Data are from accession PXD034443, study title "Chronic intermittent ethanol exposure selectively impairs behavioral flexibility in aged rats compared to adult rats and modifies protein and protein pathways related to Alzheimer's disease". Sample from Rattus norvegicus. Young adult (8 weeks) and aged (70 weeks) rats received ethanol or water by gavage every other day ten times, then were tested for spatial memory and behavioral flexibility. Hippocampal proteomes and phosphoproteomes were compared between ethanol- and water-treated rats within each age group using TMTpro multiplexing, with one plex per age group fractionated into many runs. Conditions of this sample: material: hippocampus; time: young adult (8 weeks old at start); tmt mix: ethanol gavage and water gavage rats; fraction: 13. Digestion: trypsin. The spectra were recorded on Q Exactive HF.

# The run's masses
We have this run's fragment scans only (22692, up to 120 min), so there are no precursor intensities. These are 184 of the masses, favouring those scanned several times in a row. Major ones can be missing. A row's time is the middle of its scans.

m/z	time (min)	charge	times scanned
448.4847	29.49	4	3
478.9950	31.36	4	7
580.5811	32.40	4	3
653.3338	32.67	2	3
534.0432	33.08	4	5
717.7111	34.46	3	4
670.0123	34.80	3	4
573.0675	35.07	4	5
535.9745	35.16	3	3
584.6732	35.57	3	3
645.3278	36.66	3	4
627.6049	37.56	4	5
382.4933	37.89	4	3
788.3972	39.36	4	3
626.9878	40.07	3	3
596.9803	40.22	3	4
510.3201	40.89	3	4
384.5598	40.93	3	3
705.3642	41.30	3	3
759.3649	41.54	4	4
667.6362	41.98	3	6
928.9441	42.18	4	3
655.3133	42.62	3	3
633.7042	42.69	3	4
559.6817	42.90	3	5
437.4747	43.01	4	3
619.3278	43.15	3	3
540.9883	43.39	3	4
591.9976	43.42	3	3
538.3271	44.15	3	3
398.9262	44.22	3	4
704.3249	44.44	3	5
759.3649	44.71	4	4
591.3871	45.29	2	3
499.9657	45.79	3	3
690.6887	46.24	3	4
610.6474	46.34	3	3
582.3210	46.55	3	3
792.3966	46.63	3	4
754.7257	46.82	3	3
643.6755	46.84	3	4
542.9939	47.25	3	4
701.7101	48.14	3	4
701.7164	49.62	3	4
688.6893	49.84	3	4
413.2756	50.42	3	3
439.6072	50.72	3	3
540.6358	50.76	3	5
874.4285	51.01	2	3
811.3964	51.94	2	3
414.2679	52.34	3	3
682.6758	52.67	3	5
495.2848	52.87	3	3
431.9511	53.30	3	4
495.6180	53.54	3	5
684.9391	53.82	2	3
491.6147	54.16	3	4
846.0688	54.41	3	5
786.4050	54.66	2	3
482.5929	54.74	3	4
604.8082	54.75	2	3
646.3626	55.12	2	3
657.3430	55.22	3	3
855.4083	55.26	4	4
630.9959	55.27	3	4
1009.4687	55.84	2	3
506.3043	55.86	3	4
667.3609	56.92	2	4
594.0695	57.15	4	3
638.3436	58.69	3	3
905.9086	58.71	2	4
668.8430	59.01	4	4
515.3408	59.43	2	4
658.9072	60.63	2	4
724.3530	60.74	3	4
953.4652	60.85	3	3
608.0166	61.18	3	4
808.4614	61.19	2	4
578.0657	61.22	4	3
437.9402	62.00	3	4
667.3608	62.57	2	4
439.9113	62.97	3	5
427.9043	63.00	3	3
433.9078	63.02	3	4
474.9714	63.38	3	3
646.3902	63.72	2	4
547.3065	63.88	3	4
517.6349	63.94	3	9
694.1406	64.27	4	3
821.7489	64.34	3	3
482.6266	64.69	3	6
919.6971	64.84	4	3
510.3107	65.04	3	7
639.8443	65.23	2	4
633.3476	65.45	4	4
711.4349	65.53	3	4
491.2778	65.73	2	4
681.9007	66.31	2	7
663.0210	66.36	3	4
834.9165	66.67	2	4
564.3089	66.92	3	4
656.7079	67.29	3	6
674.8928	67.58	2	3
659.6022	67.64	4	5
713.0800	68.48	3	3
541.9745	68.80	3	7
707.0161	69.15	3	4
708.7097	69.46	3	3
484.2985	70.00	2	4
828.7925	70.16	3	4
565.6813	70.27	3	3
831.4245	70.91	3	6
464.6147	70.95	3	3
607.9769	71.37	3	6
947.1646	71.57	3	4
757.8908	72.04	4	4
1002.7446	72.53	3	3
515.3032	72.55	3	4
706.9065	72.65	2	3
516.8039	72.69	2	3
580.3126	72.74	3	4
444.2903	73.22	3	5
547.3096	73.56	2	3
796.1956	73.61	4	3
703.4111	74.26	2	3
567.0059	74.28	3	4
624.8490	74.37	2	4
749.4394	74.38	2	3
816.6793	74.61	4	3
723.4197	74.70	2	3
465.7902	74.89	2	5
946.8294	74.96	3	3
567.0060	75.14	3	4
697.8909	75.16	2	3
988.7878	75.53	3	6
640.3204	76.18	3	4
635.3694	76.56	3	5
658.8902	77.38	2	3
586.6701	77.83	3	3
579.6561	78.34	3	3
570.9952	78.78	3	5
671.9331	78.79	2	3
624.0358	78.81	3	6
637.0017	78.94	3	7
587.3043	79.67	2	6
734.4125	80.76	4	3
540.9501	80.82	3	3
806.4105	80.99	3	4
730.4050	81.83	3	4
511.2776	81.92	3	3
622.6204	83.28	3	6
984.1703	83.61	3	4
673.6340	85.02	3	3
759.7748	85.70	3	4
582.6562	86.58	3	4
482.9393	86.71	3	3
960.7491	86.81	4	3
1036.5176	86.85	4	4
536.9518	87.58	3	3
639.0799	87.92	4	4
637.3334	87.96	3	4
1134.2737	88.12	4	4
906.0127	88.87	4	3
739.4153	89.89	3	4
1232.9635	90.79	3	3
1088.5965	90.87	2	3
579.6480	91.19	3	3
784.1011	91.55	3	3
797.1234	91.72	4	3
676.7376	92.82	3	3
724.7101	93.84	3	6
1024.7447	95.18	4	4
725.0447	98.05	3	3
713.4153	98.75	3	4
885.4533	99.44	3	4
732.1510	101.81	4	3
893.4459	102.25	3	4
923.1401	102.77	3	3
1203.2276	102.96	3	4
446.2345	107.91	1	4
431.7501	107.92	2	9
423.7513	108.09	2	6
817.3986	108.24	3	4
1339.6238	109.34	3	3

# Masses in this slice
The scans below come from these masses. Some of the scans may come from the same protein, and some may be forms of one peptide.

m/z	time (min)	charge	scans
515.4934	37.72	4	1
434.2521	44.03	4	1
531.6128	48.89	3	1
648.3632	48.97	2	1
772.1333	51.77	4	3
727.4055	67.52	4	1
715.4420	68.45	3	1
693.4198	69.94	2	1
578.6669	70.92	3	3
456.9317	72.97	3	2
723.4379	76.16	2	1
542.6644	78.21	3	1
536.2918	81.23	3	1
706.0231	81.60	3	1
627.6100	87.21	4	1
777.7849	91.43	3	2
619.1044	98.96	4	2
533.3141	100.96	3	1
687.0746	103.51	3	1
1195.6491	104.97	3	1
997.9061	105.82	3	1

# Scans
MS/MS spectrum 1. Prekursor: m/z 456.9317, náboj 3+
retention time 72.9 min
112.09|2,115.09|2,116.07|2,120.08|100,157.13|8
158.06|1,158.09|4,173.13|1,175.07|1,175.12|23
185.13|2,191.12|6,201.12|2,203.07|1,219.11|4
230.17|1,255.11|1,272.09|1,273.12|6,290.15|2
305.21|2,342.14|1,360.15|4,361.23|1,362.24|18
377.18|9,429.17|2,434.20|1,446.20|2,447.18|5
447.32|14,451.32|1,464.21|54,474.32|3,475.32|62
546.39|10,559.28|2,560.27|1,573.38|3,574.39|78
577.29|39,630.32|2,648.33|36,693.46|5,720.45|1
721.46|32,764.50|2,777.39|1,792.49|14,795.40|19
What each peak is: 175.12 = y(1); 290.15 = y(2); 377.18 = y(3); 464.21 = y(4); 577.29 = y(5); 648.33 = y(6); 795.40 = y(7); 362.24 = b(1); 475.32 = b(2); 574.39 = b(3); 721.46 = b(4); 792.49 = b(5); 158.09 = y(1)-17; 273.12 = y(2)-17; 360.15 = y(3)-17; 446.20 = y(4)-18; 447.18 = y(4)-17; 559.28 = y(5)-18; 560.27 = y(5)-17; 630.32 = y(6)-18; 777.39 = y(7)-18; 447.32 = a(2); 546.39 = a(3); 693.46 = a(4); 764.50 = a(5); 157.13 = internal AI-28; 173.13 = internal IS-28; 175.07 = internal SS; 185.13 = internal AI; 191.12 = internal FA-28; 201.12 = internal IS; 203.07 = internal SD; 219.11 = internal FA; 112.09 = immonium R-17; 120.08 = immonium F; 305.21 = cleaved tag
Possible identities: {"(tmtpro)-GLVFAISSDR": "high, 99%"}
Protein: Serine/threonine-protein kinase DCLK2 (Dclk2, Q5MPA9)

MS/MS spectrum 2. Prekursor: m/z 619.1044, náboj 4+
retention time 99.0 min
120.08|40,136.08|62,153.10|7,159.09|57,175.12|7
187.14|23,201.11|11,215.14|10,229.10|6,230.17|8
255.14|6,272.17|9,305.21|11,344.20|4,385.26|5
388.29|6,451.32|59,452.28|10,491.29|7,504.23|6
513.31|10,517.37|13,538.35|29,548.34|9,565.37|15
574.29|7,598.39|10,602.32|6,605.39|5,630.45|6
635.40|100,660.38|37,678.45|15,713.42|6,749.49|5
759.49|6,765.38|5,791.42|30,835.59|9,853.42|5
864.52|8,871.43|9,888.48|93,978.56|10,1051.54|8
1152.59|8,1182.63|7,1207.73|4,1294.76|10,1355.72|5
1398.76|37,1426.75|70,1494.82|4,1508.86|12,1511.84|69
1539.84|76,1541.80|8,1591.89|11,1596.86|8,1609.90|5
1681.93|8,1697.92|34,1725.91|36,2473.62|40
What each peak is: no assignments
Possible identities: not identified

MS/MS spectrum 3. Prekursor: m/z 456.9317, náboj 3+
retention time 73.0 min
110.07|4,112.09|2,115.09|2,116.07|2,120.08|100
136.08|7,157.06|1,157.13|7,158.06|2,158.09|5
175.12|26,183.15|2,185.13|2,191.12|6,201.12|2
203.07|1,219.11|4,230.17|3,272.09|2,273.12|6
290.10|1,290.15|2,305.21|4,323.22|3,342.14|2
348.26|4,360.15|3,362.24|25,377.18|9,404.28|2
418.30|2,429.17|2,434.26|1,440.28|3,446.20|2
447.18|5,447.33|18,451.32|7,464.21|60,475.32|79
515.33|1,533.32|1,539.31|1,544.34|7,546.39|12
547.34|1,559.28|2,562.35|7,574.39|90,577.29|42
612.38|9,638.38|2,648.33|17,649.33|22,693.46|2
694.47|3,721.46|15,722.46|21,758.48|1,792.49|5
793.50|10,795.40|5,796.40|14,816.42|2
The same precursor as scan 1 and at about the same time. Shared peaks include scan 1's b(5), y(1), y(2), y(3), y(4), y(5), y(6) and y(7).
What each peak is: 175.12 = y(1); 290.15 = y(2); 377.18 = y(3); 464.21 = y(4); 577.29 = y(5); 648.33 = y(6); 795.40 = y(7); 362.24 = b(1); 475.32 = b(2); 574.39 = b(3); 721.46 = b(4); 792.49 = b(5); 158.09 = y(1)-17; 273.12 = y(2)-17; 360.15 = y(3)-17; 446.20 = y(4)-18; 447.18 = y(4)-17; 559.28 = y(5)-18; 447.33 = a(2); 546.39 = a(3); 693.46 = a(4); 157.13 = internal AI-28; 185.13 = internal AI; 191.12 = internal FA-28; 201.12 = internal IS; 203.07 = internal SD; 219.11 = internal FA; 272.09 = internal SSD-18; 290.10 = internal SSD; 112.09 = immonium R-17; 120.08 = immonium F; 305.21 = cleaved tag
Possible identities: {"(tmtpro)-GLVFAISSDR": "high, 99%"}
Protein: Serine/threonine-protein kinase DCLK2 (Dclk2, Q5MPA9)

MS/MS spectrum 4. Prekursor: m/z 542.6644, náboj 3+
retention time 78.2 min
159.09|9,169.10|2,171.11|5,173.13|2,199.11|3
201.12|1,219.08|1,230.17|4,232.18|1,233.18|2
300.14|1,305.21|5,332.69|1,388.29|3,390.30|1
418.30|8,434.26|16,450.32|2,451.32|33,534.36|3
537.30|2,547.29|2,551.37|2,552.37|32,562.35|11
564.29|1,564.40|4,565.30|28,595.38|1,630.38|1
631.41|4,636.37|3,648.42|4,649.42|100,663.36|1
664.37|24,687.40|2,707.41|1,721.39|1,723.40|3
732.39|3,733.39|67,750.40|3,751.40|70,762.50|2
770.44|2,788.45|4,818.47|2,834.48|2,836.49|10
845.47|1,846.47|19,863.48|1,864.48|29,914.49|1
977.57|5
What each peak is: 451.32 = y(1); 552.37 = y(2); 649.42 = y(3); 762.50 = y(4); 434.26 = b(1); 565.30 = b(2); 664.37 = b(3); 751.40 = b(4); 864.48 = b(5); 977.57 = b(6); 534.36 = y(2)-18; 631.41 = y(3)-18; 547.29 = b(2)-18; 733.39 = b(4)-18; 846.47 = b(5)-18; 537.30 = a(2); 636.37 = a(3); 723.40 = a(4); 836.49 = a(5); 171.11 = internal PT-28; 173.13 = internal SL-28; 199.11 = internal PT; 201.12 = internal SL; 305.21 = cleaved tag
Possible identities: {"(tmtpro)-EMVSLLPTK(tmtpro)": "high, 99%"}
Protein: KIF-binding protein (Kifbp, Q4G074)

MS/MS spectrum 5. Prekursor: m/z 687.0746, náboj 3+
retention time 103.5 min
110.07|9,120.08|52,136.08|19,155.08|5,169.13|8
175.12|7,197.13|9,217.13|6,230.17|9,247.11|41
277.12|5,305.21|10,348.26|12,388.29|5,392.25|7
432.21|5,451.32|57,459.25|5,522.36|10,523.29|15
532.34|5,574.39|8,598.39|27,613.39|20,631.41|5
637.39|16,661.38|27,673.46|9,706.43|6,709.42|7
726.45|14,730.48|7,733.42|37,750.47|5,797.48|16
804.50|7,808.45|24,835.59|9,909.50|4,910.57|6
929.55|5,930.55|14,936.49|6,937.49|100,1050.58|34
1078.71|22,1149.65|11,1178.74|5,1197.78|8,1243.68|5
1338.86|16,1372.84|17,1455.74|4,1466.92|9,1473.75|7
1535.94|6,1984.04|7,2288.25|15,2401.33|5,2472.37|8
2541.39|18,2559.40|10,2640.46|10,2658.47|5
What each peak is: 451.32 = y(1); 598.39 = y(2); 726.45 = y(3); 797.48 = y(4); 910.57 = y(5); 532.34 = b(2); 661.38 = b(3); 808.45 = b(4); 937.49 = b(5); 1050.58 = b(6); 1149.65 = b(7); 709.42 = y(3)-17; 909.50 = a(5); 277.12 = internal EF; 120.08 = immonium F; 305.21 = cleaved tag
Possible identities: {"(tmtpro)-LNEFEIVLAQFK(tmtpro)": "high, 99%"}
Protein: Nesprin-2 (Syne2, A0A8I5ZNW6)

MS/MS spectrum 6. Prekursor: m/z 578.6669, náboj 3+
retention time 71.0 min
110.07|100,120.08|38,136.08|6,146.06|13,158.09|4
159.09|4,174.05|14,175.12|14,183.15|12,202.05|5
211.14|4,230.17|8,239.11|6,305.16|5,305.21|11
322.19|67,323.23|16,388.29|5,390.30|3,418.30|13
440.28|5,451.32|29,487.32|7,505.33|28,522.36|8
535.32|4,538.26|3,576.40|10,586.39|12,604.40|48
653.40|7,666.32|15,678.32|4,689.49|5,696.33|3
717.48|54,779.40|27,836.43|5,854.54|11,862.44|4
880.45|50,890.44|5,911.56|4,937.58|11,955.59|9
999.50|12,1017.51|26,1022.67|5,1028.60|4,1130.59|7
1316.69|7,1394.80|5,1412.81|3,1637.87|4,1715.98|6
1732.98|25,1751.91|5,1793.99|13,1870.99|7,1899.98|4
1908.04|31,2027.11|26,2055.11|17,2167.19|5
What each peak is: 175.12 = y(1); 322.19 = y(2); 538.26 = y(4); 666.32 = y(5); 779.40 = y(6); 880.45 = y(7); 1017.51 = y(8); 1130.59 = y(9); 1316.69 = y(11); 418.30 = b(1); 505.33 = b(2); 604.40 = b(3); 717.48 = b(4); 854.54 = b(5); 955.59 = b(6); 1412.81 = b(10); 158.09 = y(1)-17; 305.16 = y(2)-17; 862.44 = y(7)-18; 999.50 = y(8)-18; 487.32 = b(2)-18; 586.39 = b(3)-18; 937.58 = b(6)-18; 1394.80 = b(10)-18; 390.30 = a(1); 576.40 = a(3); 689.49 = a(4); 239.11 = internal HT; 110.07 = immonium H; 120.08 = immonium F; 305.21 = cleaved tag
Possible identities: {"(tmtpro)-ISVIHTLQTDFR": "high, 99%"}
Protein: SPRY domain-containing protein 4 (Spryd4, Q4FZT8)

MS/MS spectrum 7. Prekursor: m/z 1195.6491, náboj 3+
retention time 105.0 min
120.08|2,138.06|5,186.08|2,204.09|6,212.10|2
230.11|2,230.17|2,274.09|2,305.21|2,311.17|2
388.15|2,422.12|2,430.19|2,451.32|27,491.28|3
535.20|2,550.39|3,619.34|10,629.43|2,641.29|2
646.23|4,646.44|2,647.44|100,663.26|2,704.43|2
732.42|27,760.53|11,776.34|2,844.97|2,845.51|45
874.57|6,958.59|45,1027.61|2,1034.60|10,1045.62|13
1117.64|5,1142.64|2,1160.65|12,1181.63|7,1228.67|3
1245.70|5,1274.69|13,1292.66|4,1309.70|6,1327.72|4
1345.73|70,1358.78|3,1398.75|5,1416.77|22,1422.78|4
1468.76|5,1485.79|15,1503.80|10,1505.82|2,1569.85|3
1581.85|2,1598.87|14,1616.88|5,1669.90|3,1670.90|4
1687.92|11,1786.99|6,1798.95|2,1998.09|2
What each peak is: 451.32 = y(1); 550.39 = y(2); 647.44 = y(3); 760.53 = y(4); 874.57 = y(5); 1034.60 = y(6); 1181.63 = y(7); 1309.70 = y(8); 1422.78 = y(9); 1569.85 = y(10); 1670.90 = y(11); 1798.95 = y(12); 491.28 = b(2); 619.34 = b(3); 732.42 = b(4); 845.51 = b(5); 958.59 = b(6); 1045.62 = b(7); 1160.65 = b(8); 1274.69 = b(9); 1345.73 = b(10); 1416.77 = b(11); 1503.80 = b(12); 1616.88 = b(13); 1687.92 = b(14); 1786.99 = b(15); 629.43 = y(3)-18; 1117.64 = y(7)-64; 1245.70 = y(8)-64; 1292.66 = y(8)-17; 1358.78 = y(9)-64; 1027.61 = b(7)-18; 1142.64 = b(8)-18; 1327.72 = b(10)-18; 1398.75 = b(11)-18; 1485.79 = b(12)-18; 1598.87 = b(13)-18; 1669.90 = b(14)-18; 1998.09 = b(17)-18; 704.43 = a(4); 212.10 = internal QT-18; 230.11 = internal QT; 388.15 = internal SDNA; 422.12 = internal M(ox)C(cam)N; 430.19 = internal LSDN; 535.20 = internal M(ox)C(cam)NL; 120.08 = immonium F; 305.21 = cleaved tag
Possible identities: {"(tmtpro)-GEQILLSDNAASLAVQTFLQM(ox)C(cam)NLPVK(tmtpro)": "high, 99%"}
Protein: Metaxin-2 (Mtx2, F7FAZ7)

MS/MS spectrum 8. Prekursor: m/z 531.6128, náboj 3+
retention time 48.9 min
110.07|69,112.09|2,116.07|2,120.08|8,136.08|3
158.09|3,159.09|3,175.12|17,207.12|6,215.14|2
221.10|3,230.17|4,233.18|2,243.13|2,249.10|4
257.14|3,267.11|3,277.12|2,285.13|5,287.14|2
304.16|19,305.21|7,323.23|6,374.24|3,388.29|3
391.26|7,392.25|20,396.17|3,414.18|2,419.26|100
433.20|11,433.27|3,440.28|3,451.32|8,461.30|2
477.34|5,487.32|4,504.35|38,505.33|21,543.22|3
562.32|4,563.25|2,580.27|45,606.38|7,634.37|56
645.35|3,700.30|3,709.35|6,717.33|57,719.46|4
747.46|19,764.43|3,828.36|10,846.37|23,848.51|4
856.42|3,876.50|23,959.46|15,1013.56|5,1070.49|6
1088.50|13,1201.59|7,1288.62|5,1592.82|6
What each peak is: 175.12 = y(1); 304.16 = y(2); 433.20 = y(3); 580.27 = y(4); 717.33 = y(5); 846.37 = y(6); 959.46 = y(7); 1088.50 = y(8); 1201.59 = y(9); 392.25 = b(1); 505.33 = b(2); 634.37 = b(3); 747.46 = b(4); 876.50 = b(5); 1013.56 = b(6); 158.09 = y(1)-17; 287.14 = y(2)-17; 563.25 = y(4)-17; 700.30 = y(5)-17; 828.36 = y(6)-18; 1070.49 = y(8)-18; 487.32 = b(2)-18; 477.34 = a(2); 606.38 = a(3); 719.46 = a(4); 848.51 = a(5); 1592.82 = prec; 215.14 = internal IE-28; 243.13 = internal IE; 249.10 = internal EH-18; 257.14 = internal HF-28; 267.11 = internal EH; 277.12 = internal FE; 285.13 = internal HF; 396.17 = internal EHF-18; 414.18 = internal EHF; 543.22 = internal EHFE; 110.07 = immonium H; 112.09 = immonium R-17; 120.08 = immonium F; 305.21 = cleaved tag
Possible identities: {"(tmtpro)-SIELEHFEER": "high, 99%"}
Protein: Serine/threonine-protein kinase DCLK2 (Dclk2, Q5MPA9)

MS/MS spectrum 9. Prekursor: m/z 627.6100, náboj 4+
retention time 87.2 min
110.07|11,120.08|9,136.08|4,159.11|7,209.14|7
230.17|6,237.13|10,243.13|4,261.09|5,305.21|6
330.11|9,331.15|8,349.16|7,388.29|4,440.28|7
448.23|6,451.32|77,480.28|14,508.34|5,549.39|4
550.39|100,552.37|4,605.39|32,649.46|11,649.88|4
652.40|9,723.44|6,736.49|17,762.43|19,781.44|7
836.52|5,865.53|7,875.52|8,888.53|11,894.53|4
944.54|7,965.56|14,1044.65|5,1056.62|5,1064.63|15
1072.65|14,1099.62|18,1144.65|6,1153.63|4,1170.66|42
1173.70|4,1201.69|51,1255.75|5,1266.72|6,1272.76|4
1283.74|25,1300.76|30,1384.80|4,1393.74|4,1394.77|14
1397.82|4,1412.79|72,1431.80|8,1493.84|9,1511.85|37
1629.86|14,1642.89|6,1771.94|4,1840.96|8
What each peak is: 451.32 = y(1); 550.39 = y(2); 649.46 = y(3); 736.49 = y(4); 865.53 = y(5); 1099.62 = b(7); 1170.66 = b(8); 1283.74 = b(9); 1412.79 = b(10); 1511.85 = b(11); 1642.89 = b(12); 1771.94 = b(13); 1153.63 = b(8)-17; 1266.72 = b(9)-17; 1394.77 = b(10)-18; 1493.84 = b(11)-18; 1840.96 = b(14)-18; 1255.75 = a(9); 1384.80 = a(10); 209.14 = internal HV-28; 237.13 = internal HV; 243.13 = internal LE; 261.09 = internal ME; 110.07 = immonium H; 136.08 = immonium Y; 305.21 = cleaved tag
Possible identities: {"(tmtpro)-NPHVALYALEVMESVVK(tmtpro)": "high, 99%"}
Protein: Hepatocyte growth factor-regulated tyrosine kinase substrate (Hgs, Q9JJ50)

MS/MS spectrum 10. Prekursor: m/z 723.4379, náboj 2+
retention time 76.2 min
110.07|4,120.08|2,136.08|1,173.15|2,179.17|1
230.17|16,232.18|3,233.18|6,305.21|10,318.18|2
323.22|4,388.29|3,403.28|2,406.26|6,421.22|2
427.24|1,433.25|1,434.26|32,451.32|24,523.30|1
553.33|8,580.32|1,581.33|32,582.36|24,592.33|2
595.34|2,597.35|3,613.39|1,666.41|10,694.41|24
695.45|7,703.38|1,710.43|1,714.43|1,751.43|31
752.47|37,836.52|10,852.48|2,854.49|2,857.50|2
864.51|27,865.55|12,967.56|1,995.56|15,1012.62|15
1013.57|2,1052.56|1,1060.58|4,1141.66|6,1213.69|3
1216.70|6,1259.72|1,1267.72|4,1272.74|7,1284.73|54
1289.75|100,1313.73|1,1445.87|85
What each peak is: 451.32 = y(1); 582.36 = y(2); 695.45 = y(3); 752.47 = y(4); 865.55 = y(5); 1012.62 = y(6); 434.26 = b(1); 581.33 = b(2); 694.41 = b(3); 751.43 = b(4); 864.51 = b(5); 995.56 = b(6); 406.26 = a(1); 553.33 = a(2); 666.41 = a(3); 836.52 = a(5); 967.56 = a(6); 714.43 = prec-18(2+); 1445.87 = prec; 318.18 = internal FIG; 120.08 = immonium F; 305.21 = cleaved tag
Possible identities: {"(tmtpro)-EFIGIMK(tmtpro)": "high, 99%"}
Protein: Calcium uptake protein 3, mitochondrial (Micu3, A0A8I6A2H6)

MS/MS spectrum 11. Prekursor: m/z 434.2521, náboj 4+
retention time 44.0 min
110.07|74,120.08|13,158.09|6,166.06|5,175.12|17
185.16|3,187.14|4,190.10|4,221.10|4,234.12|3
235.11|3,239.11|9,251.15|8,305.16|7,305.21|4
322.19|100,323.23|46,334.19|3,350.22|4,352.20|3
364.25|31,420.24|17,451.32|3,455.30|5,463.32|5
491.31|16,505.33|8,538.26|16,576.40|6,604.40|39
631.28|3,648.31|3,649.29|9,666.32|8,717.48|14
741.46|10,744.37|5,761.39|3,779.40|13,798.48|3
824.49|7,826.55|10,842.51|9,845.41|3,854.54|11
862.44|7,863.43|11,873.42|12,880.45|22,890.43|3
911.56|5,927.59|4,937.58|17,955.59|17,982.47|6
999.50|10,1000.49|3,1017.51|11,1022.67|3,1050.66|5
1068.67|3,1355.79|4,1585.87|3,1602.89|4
The same neutral mass as scan 6, in a different charge state, but 27 min earlier. Shared peaks include scan 6's b(6), y(1), y(2), y(4), y(5), y(6), y(7) and y(8).
What each peak is: 175.12 = y(1); 322.19 = y(2); 538.26 = y(4); 666.32 = y(5); 779.40 = y(6); 880.45 = y(7); 1017.51 = y(8); 505.33 = b(2); 604.40 = b(3); 717.48 = b(4); 854.54 = b(5); 955.59 = b(6); 1068.67 = b(7); 158.09 = y(1)-17; 305.16 = y(2)-17; 648.31 = y(5)-18; 649.29 = y(5)-17; 761.39 = y(6)-18; 862.44 = y(7)-18; 863.43 = y(7)-17; 999.50 = y(8)-18; 1000.49 = y(8)-17; 937.58 = b(6)-18; 1050.66 = b(7)-18; 576.40 = a(3); 826.55 = a(5); 927.59 = a(6); 221.10 = internal HT-18; 239.11 = internal HT; 251.15 = internal IH; 334.19 = internal IHT-18; 350.22 = internal VIH; 352.20 = internal IHT; 110.07 = immonium H; 120.08 = immonium F; 305.21 = cleaved tag
Possible identities: {"(tmtpro)-ISVIHTLQTDFR": "high, 99%"}
Protein: SPRY domain-containing protein 4 (Spryd4, Q4FZT8)

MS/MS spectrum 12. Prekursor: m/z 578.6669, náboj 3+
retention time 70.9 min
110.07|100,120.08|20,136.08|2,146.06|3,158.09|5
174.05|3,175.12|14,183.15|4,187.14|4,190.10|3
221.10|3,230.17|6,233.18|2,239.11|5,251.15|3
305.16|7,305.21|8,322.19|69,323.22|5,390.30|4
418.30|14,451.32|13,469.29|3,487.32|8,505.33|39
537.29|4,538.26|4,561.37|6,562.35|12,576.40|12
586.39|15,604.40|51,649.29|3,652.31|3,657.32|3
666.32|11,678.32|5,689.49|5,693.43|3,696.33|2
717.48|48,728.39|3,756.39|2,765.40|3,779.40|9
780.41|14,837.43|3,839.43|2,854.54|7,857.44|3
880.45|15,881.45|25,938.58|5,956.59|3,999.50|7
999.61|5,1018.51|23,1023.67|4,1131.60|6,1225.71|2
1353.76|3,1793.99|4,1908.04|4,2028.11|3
Same precursor as scan 6 and at about the same time. Shared peaks include that scan's b(4), b(5), y(1), y(2), y(4), y(5), y(6) and y(7).
What each peak is: 175.12 = y(1); 322.19 = y(2); 538.26 = y(4); 666.32 = y(5); 779.40 = y(6); 880.45 = y(7); 418.30 = b(1); 505.33 = b(2); 604.40 = b(3); 717.48 = b(4); 854.54 = b(5); 158.09 = y(1)-17; 305.16 = y(2)-17; 649.29 = y(5)-17; 999.50 = y(8)-18; 487.32 = b(2)-18; 586.39 = b(3)-18; 469.29 = b(6)-18(2+); 390.30 = a(1); 576.40 = a(3); 689.49 = a(4); 221.10 = internal HT-18; 239.11 = internal HT; 251.15 = internal IH; 110.07 = immonium H; 120.08 = immonium F; 305.21 = cleaved tag
Possible identities: {"(tmtpro)-ISVIHTLQTDFR": "high, 99%"}
Protein: SPRY domain-containing protein 4 (Spryd4, Q4FZT8)

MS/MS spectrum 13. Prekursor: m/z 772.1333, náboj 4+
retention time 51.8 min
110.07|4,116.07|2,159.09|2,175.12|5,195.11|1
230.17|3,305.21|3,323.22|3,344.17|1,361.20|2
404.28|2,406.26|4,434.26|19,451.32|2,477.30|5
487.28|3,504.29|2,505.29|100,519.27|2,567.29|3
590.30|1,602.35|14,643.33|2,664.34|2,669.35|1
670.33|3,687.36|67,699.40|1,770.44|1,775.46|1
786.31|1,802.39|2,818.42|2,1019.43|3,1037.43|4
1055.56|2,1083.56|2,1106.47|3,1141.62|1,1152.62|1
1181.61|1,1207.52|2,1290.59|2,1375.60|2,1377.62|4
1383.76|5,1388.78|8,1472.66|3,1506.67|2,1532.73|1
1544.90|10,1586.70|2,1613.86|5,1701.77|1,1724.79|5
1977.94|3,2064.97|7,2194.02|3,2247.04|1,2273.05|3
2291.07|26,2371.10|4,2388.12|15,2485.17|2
What each peak is: 175.12 = y(1); 361.20 = y(2); 519.27 = y(4); 590.30 = y(5); 687.36 = y(6); 802.39 = y(7); 1019.43 = y(9); 1106.47 = y(10); 1207.52 = y(11); 1375.60 = y(13); 1472.66 = y(14); 434.26 = b(1); 505.29 = b(2); 602.35 = b(3); 699.40 = b(4); 1613.86 = b(13); 344.17 = y(2)-17; 669.35 = y(6)-18; 670.33 = y(6)-17; 2273.05 = y(22)-17; 487.28 = b(2)-18; 406.26 = a(1); 477.30 = a(2); 195.11 = internal PP; 567.29 = internal PESPR; 664.34 = internal PPESPR; 159.09 = immonium W; 305.21 = cleaved tag
Possible identities: {"(tmtpro)-EAPPPPESPRPPGPPATSGC(cam)DPAGTWR": "high, 99%"}
Protein: Serine/threonine-protein kinase DCLK2 (Dclk2, Q5MPA9)

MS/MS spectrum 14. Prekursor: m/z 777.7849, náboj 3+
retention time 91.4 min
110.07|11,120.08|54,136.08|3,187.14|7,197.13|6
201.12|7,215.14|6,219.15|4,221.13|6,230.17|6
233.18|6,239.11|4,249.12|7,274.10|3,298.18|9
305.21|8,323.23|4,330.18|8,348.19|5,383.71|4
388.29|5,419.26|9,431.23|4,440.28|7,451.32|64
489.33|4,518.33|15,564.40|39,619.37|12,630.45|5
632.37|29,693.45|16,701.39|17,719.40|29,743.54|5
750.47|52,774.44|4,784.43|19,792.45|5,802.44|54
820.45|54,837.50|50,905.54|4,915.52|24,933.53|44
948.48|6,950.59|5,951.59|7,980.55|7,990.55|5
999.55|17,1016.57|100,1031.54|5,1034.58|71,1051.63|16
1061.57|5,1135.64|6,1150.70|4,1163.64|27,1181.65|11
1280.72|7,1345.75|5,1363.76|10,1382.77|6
What each peak is: 451.32 = y(1); 564.40 = y(2); 693.45 = y(3); 750.47 = y(4); 837.50 = y(5); 950.59 = y(6); 1051.63 = y(7); 1150.70 = y(8); 419.26 = b(1); 518.33 = b(2); 632.37 = b(3); 719.40 = b(4); 820.45 = b(5); 933.53 = b(6); 1034.58 = b(7); 1181.65 = b(8); 1280.72 = b(9); 701.39 = b(4)-18; 802.44 = b(5)-18; 915.52 = b(6)-18; 1016.57 = b(7)-18; 1163.64 = b(8)-18; 1363.76 = b(10)-18; 792.45 = a(5); 905.54 = a(6); 187.14 = internal TL-28; 197.13 = internal TL-18; 201.12 = internal VT; 215.14 = internal TL; 221.13 = internal TF-28; 249.12 = internal TF; 274.10 = internal SGE; 330.18 = internal TFV-18; 348.19 = internal TFV; 120.08 = immonium F; 305.21 = cleaved tag
Possible identities: {"(tmtpro)-NVNSTLTFVTLSGELK(tmtpro)": "high, 99%"}
Protein: Phenazine biosynthesis-like domain-containing protein (Pbld, Q68G31)

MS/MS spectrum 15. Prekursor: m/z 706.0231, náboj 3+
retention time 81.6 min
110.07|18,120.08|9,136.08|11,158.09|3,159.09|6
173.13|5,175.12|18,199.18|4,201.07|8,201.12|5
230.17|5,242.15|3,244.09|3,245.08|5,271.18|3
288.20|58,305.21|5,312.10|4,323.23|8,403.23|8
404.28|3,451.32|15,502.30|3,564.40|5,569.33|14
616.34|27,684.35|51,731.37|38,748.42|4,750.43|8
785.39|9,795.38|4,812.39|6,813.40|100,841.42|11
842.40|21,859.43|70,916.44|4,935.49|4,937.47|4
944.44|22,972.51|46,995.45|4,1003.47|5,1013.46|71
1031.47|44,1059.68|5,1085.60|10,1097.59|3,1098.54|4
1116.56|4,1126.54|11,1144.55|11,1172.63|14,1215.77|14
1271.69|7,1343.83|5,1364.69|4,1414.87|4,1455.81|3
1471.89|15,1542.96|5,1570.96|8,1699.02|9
What each peak is: 175.12 = y(1); 288.20 = y(2); 403.23 = y(3); 502.30 = y(4); 616.34 = y(5); 731.37 = y(6); 859.43 = y(7); 972.51 = y(8); 1085.60 = y(9); 1172.63 = y(10); 569.33 = b(2); 684.35 = b(3); 813.40 = b(4); 944.44 = b(5); 1031.47 = b(6); 1144.55 = b(7); 158.09 = y(1)-17; 271.18 = y(2)-17; 841.42 = y(7)-18; 842.40 = y(7)-17; 795.38 = b(4)-18; 1013.46 = b(6)-18; 1126.54 = b(7)-18; 916.44 = a(5); 1003.47 = a(6); 1116.56 = a(7); 173.13 = internal SL-28; 201.12 = internal SL; 242.15 = internal IQ; 244.09 = internal QD; 245.08 = internal DE; 136.08 = immonium Y; 305.21 = cleaved tag
Possible identities: {"(tmtpro)-TYDEMSLIQDNVDLR": "high, 99%"}
Protein: Transmembrane prolyl 4-hydroxylase (P4htm, A6I372)

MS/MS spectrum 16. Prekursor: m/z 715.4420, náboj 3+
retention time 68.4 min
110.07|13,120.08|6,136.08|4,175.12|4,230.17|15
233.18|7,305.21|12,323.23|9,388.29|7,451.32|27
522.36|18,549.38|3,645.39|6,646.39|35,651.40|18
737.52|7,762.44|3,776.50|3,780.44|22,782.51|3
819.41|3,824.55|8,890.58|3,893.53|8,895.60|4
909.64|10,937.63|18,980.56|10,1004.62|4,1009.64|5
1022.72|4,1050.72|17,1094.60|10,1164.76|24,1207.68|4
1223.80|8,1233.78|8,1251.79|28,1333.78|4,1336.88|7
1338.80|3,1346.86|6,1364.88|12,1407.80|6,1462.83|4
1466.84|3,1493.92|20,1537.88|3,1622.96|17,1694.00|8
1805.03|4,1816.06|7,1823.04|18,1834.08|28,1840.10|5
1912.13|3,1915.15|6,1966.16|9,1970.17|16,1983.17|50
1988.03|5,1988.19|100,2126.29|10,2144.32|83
What each peak is: 451.32 = y(1); 522.36 = y(2); 651.40 = y(3); 780.44 = y(4); 893.53 = y(5); 980.56 = y(6); 1094.60 = y(7); 1207.68 = y(8); 1407.80 = y(10); 737.52 = b(1); 824.55 = b(2); 937.63 = b(3); 1050.72 = b(4); 1164.76 = b(5); 1251.79 = b(6); 1364.88 = b(7); 1493.92 = b(8); 1622.96 = b(9); 1694.00 = b(10); 762.44 = y(4)-18; 1233.78 = b(6)-18; 1346.86 = b(7)-18; 909.64 = a(3); 1022.72 = a(4); 1223.80 = a(6); 1336.88 = a(7); 2144.32 = prec; 305.21 = cleaved tag
Possible identities: {"(tmtpro)-K(tmtpro)SLLNSLEEAK(tmtpro)": "high, 99%"}
Protein: Clusterin (Clu, P05371)

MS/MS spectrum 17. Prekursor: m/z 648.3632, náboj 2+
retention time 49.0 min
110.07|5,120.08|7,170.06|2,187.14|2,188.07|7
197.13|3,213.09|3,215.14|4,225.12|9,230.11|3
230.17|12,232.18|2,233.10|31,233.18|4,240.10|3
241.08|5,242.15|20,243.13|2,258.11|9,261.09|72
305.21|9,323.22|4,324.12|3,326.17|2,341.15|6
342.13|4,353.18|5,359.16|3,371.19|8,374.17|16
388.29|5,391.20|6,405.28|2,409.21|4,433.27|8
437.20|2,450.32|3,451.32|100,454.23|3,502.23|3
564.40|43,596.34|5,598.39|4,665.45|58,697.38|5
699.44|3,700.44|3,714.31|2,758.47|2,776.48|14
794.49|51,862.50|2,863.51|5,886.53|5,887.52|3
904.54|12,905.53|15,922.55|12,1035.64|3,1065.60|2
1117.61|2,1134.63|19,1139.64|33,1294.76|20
What each peak is: 451.32 = y(1); 564.40 = y(2); 665.45 = y(3); 794.49 = y(4); 922.55 = y(5); 1035.64 = y(6); 261.09 = b(2); 374.17 = b(3); 502.23 = b(4); 776.48 = y(4)-18; 904.54 = y(5)-18; 905.53 = y(5)-17; 714.31 = b(6)-18; 233.10 = a(2); 187.14 = internal TI-28; 197.13 = internal TI-18; 215.14 = internal TI; 225.12 = internal EL-18; 230.11 = internal QE-28; 240.10 = internal QE-18; 242.15 = internal LQ; 243.13 = internal EL; 258.11 = internal QE; 341.15 = internal QET-18; 353.18 = internal ELQ-18; 359.16 = internal QET; 371.19 = internal ELQ; 305.21 = cleaved tag
Possible identities: {"MELQETIK(tmtpro)": "high, 99%"}
Protein: NADH dehydrogenase [ubiquinone] 1 alpha subcomplex subunit 6 (Ndufa6, D4A3V2)

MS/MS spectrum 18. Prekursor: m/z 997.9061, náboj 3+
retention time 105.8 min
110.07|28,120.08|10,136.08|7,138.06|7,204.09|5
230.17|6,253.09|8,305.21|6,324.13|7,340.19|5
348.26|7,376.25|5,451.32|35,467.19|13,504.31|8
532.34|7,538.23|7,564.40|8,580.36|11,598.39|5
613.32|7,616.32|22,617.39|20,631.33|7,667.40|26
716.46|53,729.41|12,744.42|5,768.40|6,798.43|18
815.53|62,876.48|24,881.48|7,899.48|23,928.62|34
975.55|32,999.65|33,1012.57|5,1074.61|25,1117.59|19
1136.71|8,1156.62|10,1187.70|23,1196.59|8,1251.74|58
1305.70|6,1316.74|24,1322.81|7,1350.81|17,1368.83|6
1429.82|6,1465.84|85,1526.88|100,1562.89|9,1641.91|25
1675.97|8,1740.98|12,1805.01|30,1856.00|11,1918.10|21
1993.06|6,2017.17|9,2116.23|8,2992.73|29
What each peak is: 616.32 = y(5); 729.41 = y(6); 876.48 = y(7); 975.55 = y(8); 1074.61 = y(9); 1187.70 = y(10); 1316.74 = y(11); 1429.82 = y(12); 1526.88 = y(13); 1641.91 = y(14); 1740.98 = y(15); 1856.00 = y(16); 1993.06 = y(17); 376.25 = b(1); 504.31 = b(2); 617.39 = b(3); 716.46 = b(4); 815.53 = b(5); 928.62 = b(6); 999.65 = b(7); 1136.71 = b(8); 1251.74 = b(9); 1350.81 = b(10); 1465.84 = b(11); 1562.89 = b(12); 1675.97 = b(13); 1805.01 = b(14); 1918.10 = b(15); 2017.17 = b(16); 2116.23 = b(17); 667.40 = b(10)-17(2+); 348.26 = a(1); 1322.81 = a(10); 253.09 = internal HD; 324.13 = internal AHD; 340.19 = internal PIE; 467.19 = internal HDVD; 110.07 = immonium H; 120.08 = immonium F; 305.21 = cleaved tag
Possible identities: {"(tmtpro)-AQLVVIAHDVDPIELVVFLPALC(cam)R": "high, 99%"}
Protein: Large ribosomal subunit protein eL8 (Rpl7a, P62425)

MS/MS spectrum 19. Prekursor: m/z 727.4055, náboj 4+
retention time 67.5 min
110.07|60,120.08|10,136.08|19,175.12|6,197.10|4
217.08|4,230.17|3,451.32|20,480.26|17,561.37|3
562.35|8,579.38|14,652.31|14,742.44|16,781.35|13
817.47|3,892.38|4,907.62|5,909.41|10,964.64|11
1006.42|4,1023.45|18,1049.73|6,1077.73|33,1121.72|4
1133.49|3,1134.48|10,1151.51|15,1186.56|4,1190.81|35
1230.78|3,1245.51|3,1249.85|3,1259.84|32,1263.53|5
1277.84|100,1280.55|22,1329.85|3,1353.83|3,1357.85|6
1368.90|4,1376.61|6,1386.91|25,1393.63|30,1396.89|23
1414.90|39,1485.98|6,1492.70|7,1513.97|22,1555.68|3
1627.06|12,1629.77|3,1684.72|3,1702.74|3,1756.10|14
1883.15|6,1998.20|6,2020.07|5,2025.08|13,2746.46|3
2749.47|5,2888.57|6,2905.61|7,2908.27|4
What each peak is: 175.12 = y(1); 480.26 = y(4); 652.31 = y(6); 781.35 = y(7); 909.41 = y(8); 1023.45 = y(9); 1151.51 = y(10); 1280.55 = y(11); 1393.63 = y(12); 1492.70 = y(13); 1629.77 = y(14); 907.62 = b(3); 964.64 = b(4); 1077.73 = b(5); 1190.81 = b(6); 1277.84 = b(7); 1414.90 = b(8); 1513.97 = b(9); 1627.06 = b(10); 1756.10 = b(11); 1998.20 = b(13); 892.38 = y(8)-17; 1006.42 = y(9)-17; 1133.49 = y(10)-18; 1134.48 = y(10)-17; 1263.53 = y(11)-17; 1376.61 = y(12)-17; 1259.84 = b(7)-18; 1396.89 = b(8)-18; 1049.73 = a(5); 1249.85 = a(7); 1386.91 = a(8); 1485.98 = a(9); 110.07 = immonium H; 136.08 = immonium Y
Possible identities: {"(tmtpro)-K(tmtpro)AVGLISHVLEQNQEGDAAYR": "high, 99%"}
Protein: Methylglutaconyl-CoA hydratase, mitochondrial (Auh, F1LU71)

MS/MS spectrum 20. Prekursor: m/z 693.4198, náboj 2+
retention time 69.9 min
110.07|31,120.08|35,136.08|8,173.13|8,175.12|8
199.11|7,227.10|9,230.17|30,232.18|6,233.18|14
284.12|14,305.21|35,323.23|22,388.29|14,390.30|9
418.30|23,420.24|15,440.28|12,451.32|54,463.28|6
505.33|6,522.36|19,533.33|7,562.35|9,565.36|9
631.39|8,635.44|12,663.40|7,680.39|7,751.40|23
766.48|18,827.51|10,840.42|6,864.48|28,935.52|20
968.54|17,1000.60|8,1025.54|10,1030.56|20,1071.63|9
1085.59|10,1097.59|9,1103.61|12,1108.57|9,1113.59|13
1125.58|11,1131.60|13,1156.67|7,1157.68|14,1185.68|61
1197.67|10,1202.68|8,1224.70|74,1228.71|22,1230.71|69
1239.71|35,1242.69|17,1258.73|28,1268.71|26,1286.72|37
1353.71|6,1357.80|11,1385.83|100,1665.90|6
What each peak is: 451.32 = y(1); 522.36 = y(2); 635.44 = y(3); 766.48 = y(4); 968.54 = y(6); 418.30 = b(1); 505.33 = b(2); 751.40 = b(4); 864.48 = b(5); 935.52 = b(6); 390.30 = a(1); 1385.83 = prec; 305.21 = cleaved tag
Possible identities: {"(tmtpro)-LSDMLAK(tmtpro)": "high, 99%"}
Protein: Pleckstrin homology domain-containing family G member 5 (Plekhg5, Q6RFZ7)

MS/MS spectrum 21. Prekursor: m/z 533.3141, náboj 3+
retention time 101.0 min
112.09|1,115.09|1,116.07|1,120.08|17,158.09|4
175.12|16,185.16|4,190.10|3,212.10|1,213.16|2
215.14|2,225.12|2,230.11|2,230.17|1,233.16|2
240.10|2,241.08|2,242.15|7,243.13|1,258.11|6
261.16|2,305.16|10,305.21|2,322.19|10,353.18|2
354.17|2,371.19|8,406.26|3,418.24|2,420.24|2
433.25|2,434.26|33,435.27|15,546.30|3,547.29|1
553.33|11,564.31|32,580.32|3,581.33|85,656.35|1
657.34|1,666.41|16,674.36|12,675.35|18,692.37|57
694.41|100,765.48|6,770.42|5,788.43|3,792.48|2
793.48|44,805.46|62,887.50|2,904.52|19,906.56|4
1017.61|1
What each peak is: 175.12 = y(1); 322.19 = y(2); 435.27 = y(3); 564.31 = y(4); 692.37 = y(5); 805.46 = y(6); 904.52 = y(7); 1017.61 = y(8); 434.26 = b(1); 581.33 = b(2); 694.41 = b(3); 793.48 = b(4); 906.56 = b(5); 158.09 = y(1)-17; 305.16 = y(2)-17; 418.24 = y(3)-17; 546.30 = y(4)-18; 547.29 = y(4)-17; 674.36 = y(5)-18; 675.35 = y(5)-17; 788.43 = y(6)-17; 887.50 = y(7)-17; 406.26 = a(1); 553.33 = a(2); 666.41 = a(3); 765.48 = a(4); 185.16 = internal LV-28; 213.16 = internal LV; 215.14 = internal EI-28; 225.12 = internal EI-18; 230.11 = internal QE-28; 240.10 = internal QE-18; 242.15 = internal LQ; 243.13 = internal EI; 258.11 = internal QE; 353.18 = internal LQE-18; 371.19 = internal LQE; 112.09 = immonium R-17; 120.08 = immonium F; 305.21 = cleaved tag
Possible identities: {"(tmtpro)-EFLVLQEIFR": "high, 99%"}
Protein: Calcium uptake protein 3, mitochondrial (Micu3, A0A8I6A2H6)

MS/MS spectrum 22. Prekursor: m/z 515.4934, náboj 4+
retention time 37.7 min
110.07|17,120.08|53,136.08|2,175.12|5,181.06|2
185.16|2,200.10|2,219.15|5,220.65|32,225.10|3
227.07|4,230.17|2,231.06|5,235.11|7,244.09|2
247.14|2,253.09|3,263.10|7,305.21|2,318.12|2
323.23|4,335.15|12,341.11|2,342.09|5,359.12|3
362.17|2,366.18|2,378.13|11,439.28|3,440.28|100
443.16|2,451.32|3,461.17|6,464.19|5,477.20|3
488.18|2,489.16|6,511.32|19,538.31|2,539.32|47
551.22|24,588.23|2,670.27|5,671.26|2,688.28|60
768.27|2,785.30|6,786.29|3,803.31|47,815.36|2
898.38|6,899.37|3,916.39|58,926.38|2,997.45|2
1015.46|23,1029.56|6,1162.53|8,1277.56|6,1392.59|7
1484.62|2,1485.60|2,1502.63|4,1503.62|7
What each peak is: 175.12 = y(1); 335.15 = y(2); 464.19 = y(3); 551.22 = y(4); 688.28 = y(5); 803.31 = y(6); 916.39 = y(7); 1015.46 = y(8); 1162.53 = y(9); 1277.56 = y(10); 1392.59 = y(11); 539.32 = b(2); 318.12 = y(2)-17; 670.27 = y(5)-18; 671.26 = y(5)-17; 785.30 = y(6)-18; 786.29 = y(6)-17; 898.38 = y(7)-18; 899.37 = y(7)-17; 997.45 = y(8)-18; 1502.63 = y(12)-18; 1503.62 = y(12)-17; 440.28 = a(1); 511.32 = a(2); 200.10 = internal AQ; 219.15 = internal FV-28; 225.10 = internal HS; 231.06 = internal DD; 235.11 = internal DF-28; 244.09 = internal QD; 247.14 = internal FV; 253.09 = internal DH; 263.10 = internal DF; 359.12 = internal QDD; 362.17 = internal DFV; 366.18 = internal LDH; 378.13 = internal DDF; 477.20 = internal DDFV; 110.07 = immonium H; 120.08 = immonium F; 136.08 = immonium Y; 305.21 = cleaved tag
Possible identities: {"(tmtpro)-YAQDDFVLDHSEC(cam)R": "high, 99%"}
Protein: Serine/threonine-protein kinase DCLK2 (Dclk2, Q5MPA9)

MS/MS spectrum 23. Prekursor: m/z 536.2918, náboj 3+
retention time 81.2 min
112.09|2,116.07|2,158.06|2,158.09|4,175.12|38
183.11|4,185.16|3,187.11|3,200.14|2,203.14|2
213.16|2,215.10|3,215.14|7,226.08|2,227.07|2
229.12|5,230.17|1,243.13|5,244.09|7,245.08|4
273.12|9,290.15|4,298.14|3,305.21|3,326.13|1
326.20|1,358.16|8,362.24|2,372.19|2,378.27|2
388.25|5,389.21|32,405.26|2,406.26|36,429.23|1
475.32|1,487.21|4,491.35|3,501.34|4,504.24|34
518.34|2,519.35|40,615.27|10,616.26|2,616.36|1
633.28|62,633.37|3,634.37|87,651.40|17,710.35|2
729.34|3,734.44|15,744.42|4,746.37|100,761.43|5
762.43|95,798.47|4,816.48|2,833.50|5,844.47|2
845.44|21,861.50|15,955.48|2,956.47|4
What each peak is: 175.12 = y(1); 290.15 = y(2); 389.21 = y(3); 504.24 = y(4); 633.28 = y(5); 746.37 = y(6); 845.44 = y(7); 406.26 = b(1); 519.35 = b(2); 634.37 = b(3); 762.43 = b(4); 861.50 = b(5); 158.09 = y(1)-17; 273.12 = y(2)-17; 372.19 = y(3)-17; 487.21 = y(4)-17; 615.27 = y(5)-18; 616.26 = y(5)-17; 729.34 = y(6)-17; 955.48 = y(8)-18; 956.47 = y(8)-17; 501.34 = b(2)-18; 616.36 = b(3)-18; 744.42 = b(4)-18; 844.47 = b(5)-17; 378.27 = a(1); 491.35 = a(2); 734.44 = a(4); 833.50 = a(5); 185.16 = internal VL-28; 187.11 = internal DV-28; 213.16 = internal VL; 215.10 = internal DV; 215.14 = internal LE-28; 227.07 = internal ED-18; 229.12 = internal LD; 243.13 = internal LE; 244.09 = internal DQ; 245.08 = internal ED; 358.16 = internal LED; 112.09 = immonium R-17; 305.21 = cleaved tag
Possible identities: {"(tmtpro)-TLDQVLEDVDR": "high, 99%"}
Protein: Metaxin-2 (Mtx2, F7FAZ7)

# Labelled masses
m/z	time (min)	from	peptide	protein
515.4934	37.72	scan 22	(tmtpro)-YAQDDFVLDHSEC(cam)R	Dclk2
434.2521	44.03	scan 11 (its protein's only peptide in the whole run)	(tmtpro)-ISVIHTLQTDFR	Spryd4 (rests on one peptide)
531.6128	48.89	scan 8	(tmtpro)-SIELEHFEER	Dclk2
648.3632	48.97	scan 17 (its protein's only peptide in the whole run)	MELQETIK(tmtpro)	Ndufa6 (rests on one peptide)
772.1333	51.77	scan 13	(tmtpro)-EAPPPPESPRPPGPPATSGC(cam)DPAGTWR	Dclk2
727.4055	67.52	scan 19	(tmtpro)-K(tmtpro)AVGLISHVLEQNQEGDAAYR	Auh
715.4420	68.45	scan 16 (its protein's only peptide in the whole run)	(tmtpro)-K(tmtpro)SLLNSLEEAK(tmtpro)	Clu (rests on one peptide)
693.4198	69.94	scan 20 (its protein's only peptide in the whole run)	(tmtpro)-LSDMLAK(tmtpro)	Plekhg5 (rests on one peptide)
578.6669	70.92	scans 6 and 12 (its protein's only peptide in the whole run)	(tmtpro)-ISVIHTLQTDFR	Spryd4 (rests on one peptide)
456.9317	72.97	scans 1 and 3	(tmtpro)-GLVFAISSDR	Dclk2
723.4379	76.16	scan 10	(tmtpro)-EFIGIMK(tmtpro)	Micu3
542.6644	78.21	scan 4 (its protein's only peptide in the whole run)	(tmtpro)-EMVSLLPTK(tmtpro)	Kifbp (rests on one peptide)
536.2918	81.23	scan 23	(tmtpro)-TLDQVLEDVDR	Mtx2
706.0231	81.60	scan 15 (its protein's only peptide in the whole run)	(tmtpro)-TYDEMSLIQDNVDLR	P4htm (rests on one peptide)
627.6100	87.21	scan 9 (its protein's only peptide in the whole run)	(tmtpro)-NPHVALYALEVMESVVK(tmtpro)	Hgs (rests on one peptide)
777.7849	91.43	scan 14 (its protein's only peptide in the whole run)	(tmtpro)-NVNSTLTFVTLSGELK(tmtpro)	Pbld (rests on one peptide)
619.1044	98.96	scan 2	unassigned	-
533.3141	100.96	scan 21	(tmtpro)-EFLVLQEIFR	Micu3
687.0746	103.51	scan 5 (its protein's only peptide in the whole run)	(tmtpro)-LNEFEIVLAQFK(tmtpro)	Syne2 (rests on one peptide)
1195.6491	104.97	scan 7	(tmtpro)-GEQILLSDNAASLAVQTFLQM(ox)C(cam)NLPVK(tmtpro)	Mtx2
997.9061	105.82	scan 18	(tmtpro)-AQLVVIAHDVDPIELVVFLPALC(cam)R	Rpl7a

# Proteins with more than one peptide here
- Scans 1, 3, 8, 13 and 22: 4 peptides of Serine/threonine-protein kinase DCLK2 (Dclk2, Q5MPA9). These scans cover residues 6-15, 86-95, 275-288 and 737-763 of its 767 residues.
- Scans 7 and 23: 2 peptides of Metaxin-2 (Mtx2, F7FAZ7). These scans cover residues 30-56 and 178-188 of its 263 residues.
- Scans 10 and 21: 2 peptides of Calcium uptake protein 3, mitochondrial (Micu3, A0A8I6A2H6). These scans cover residues 249-258 and 487-493 of its 523 residues.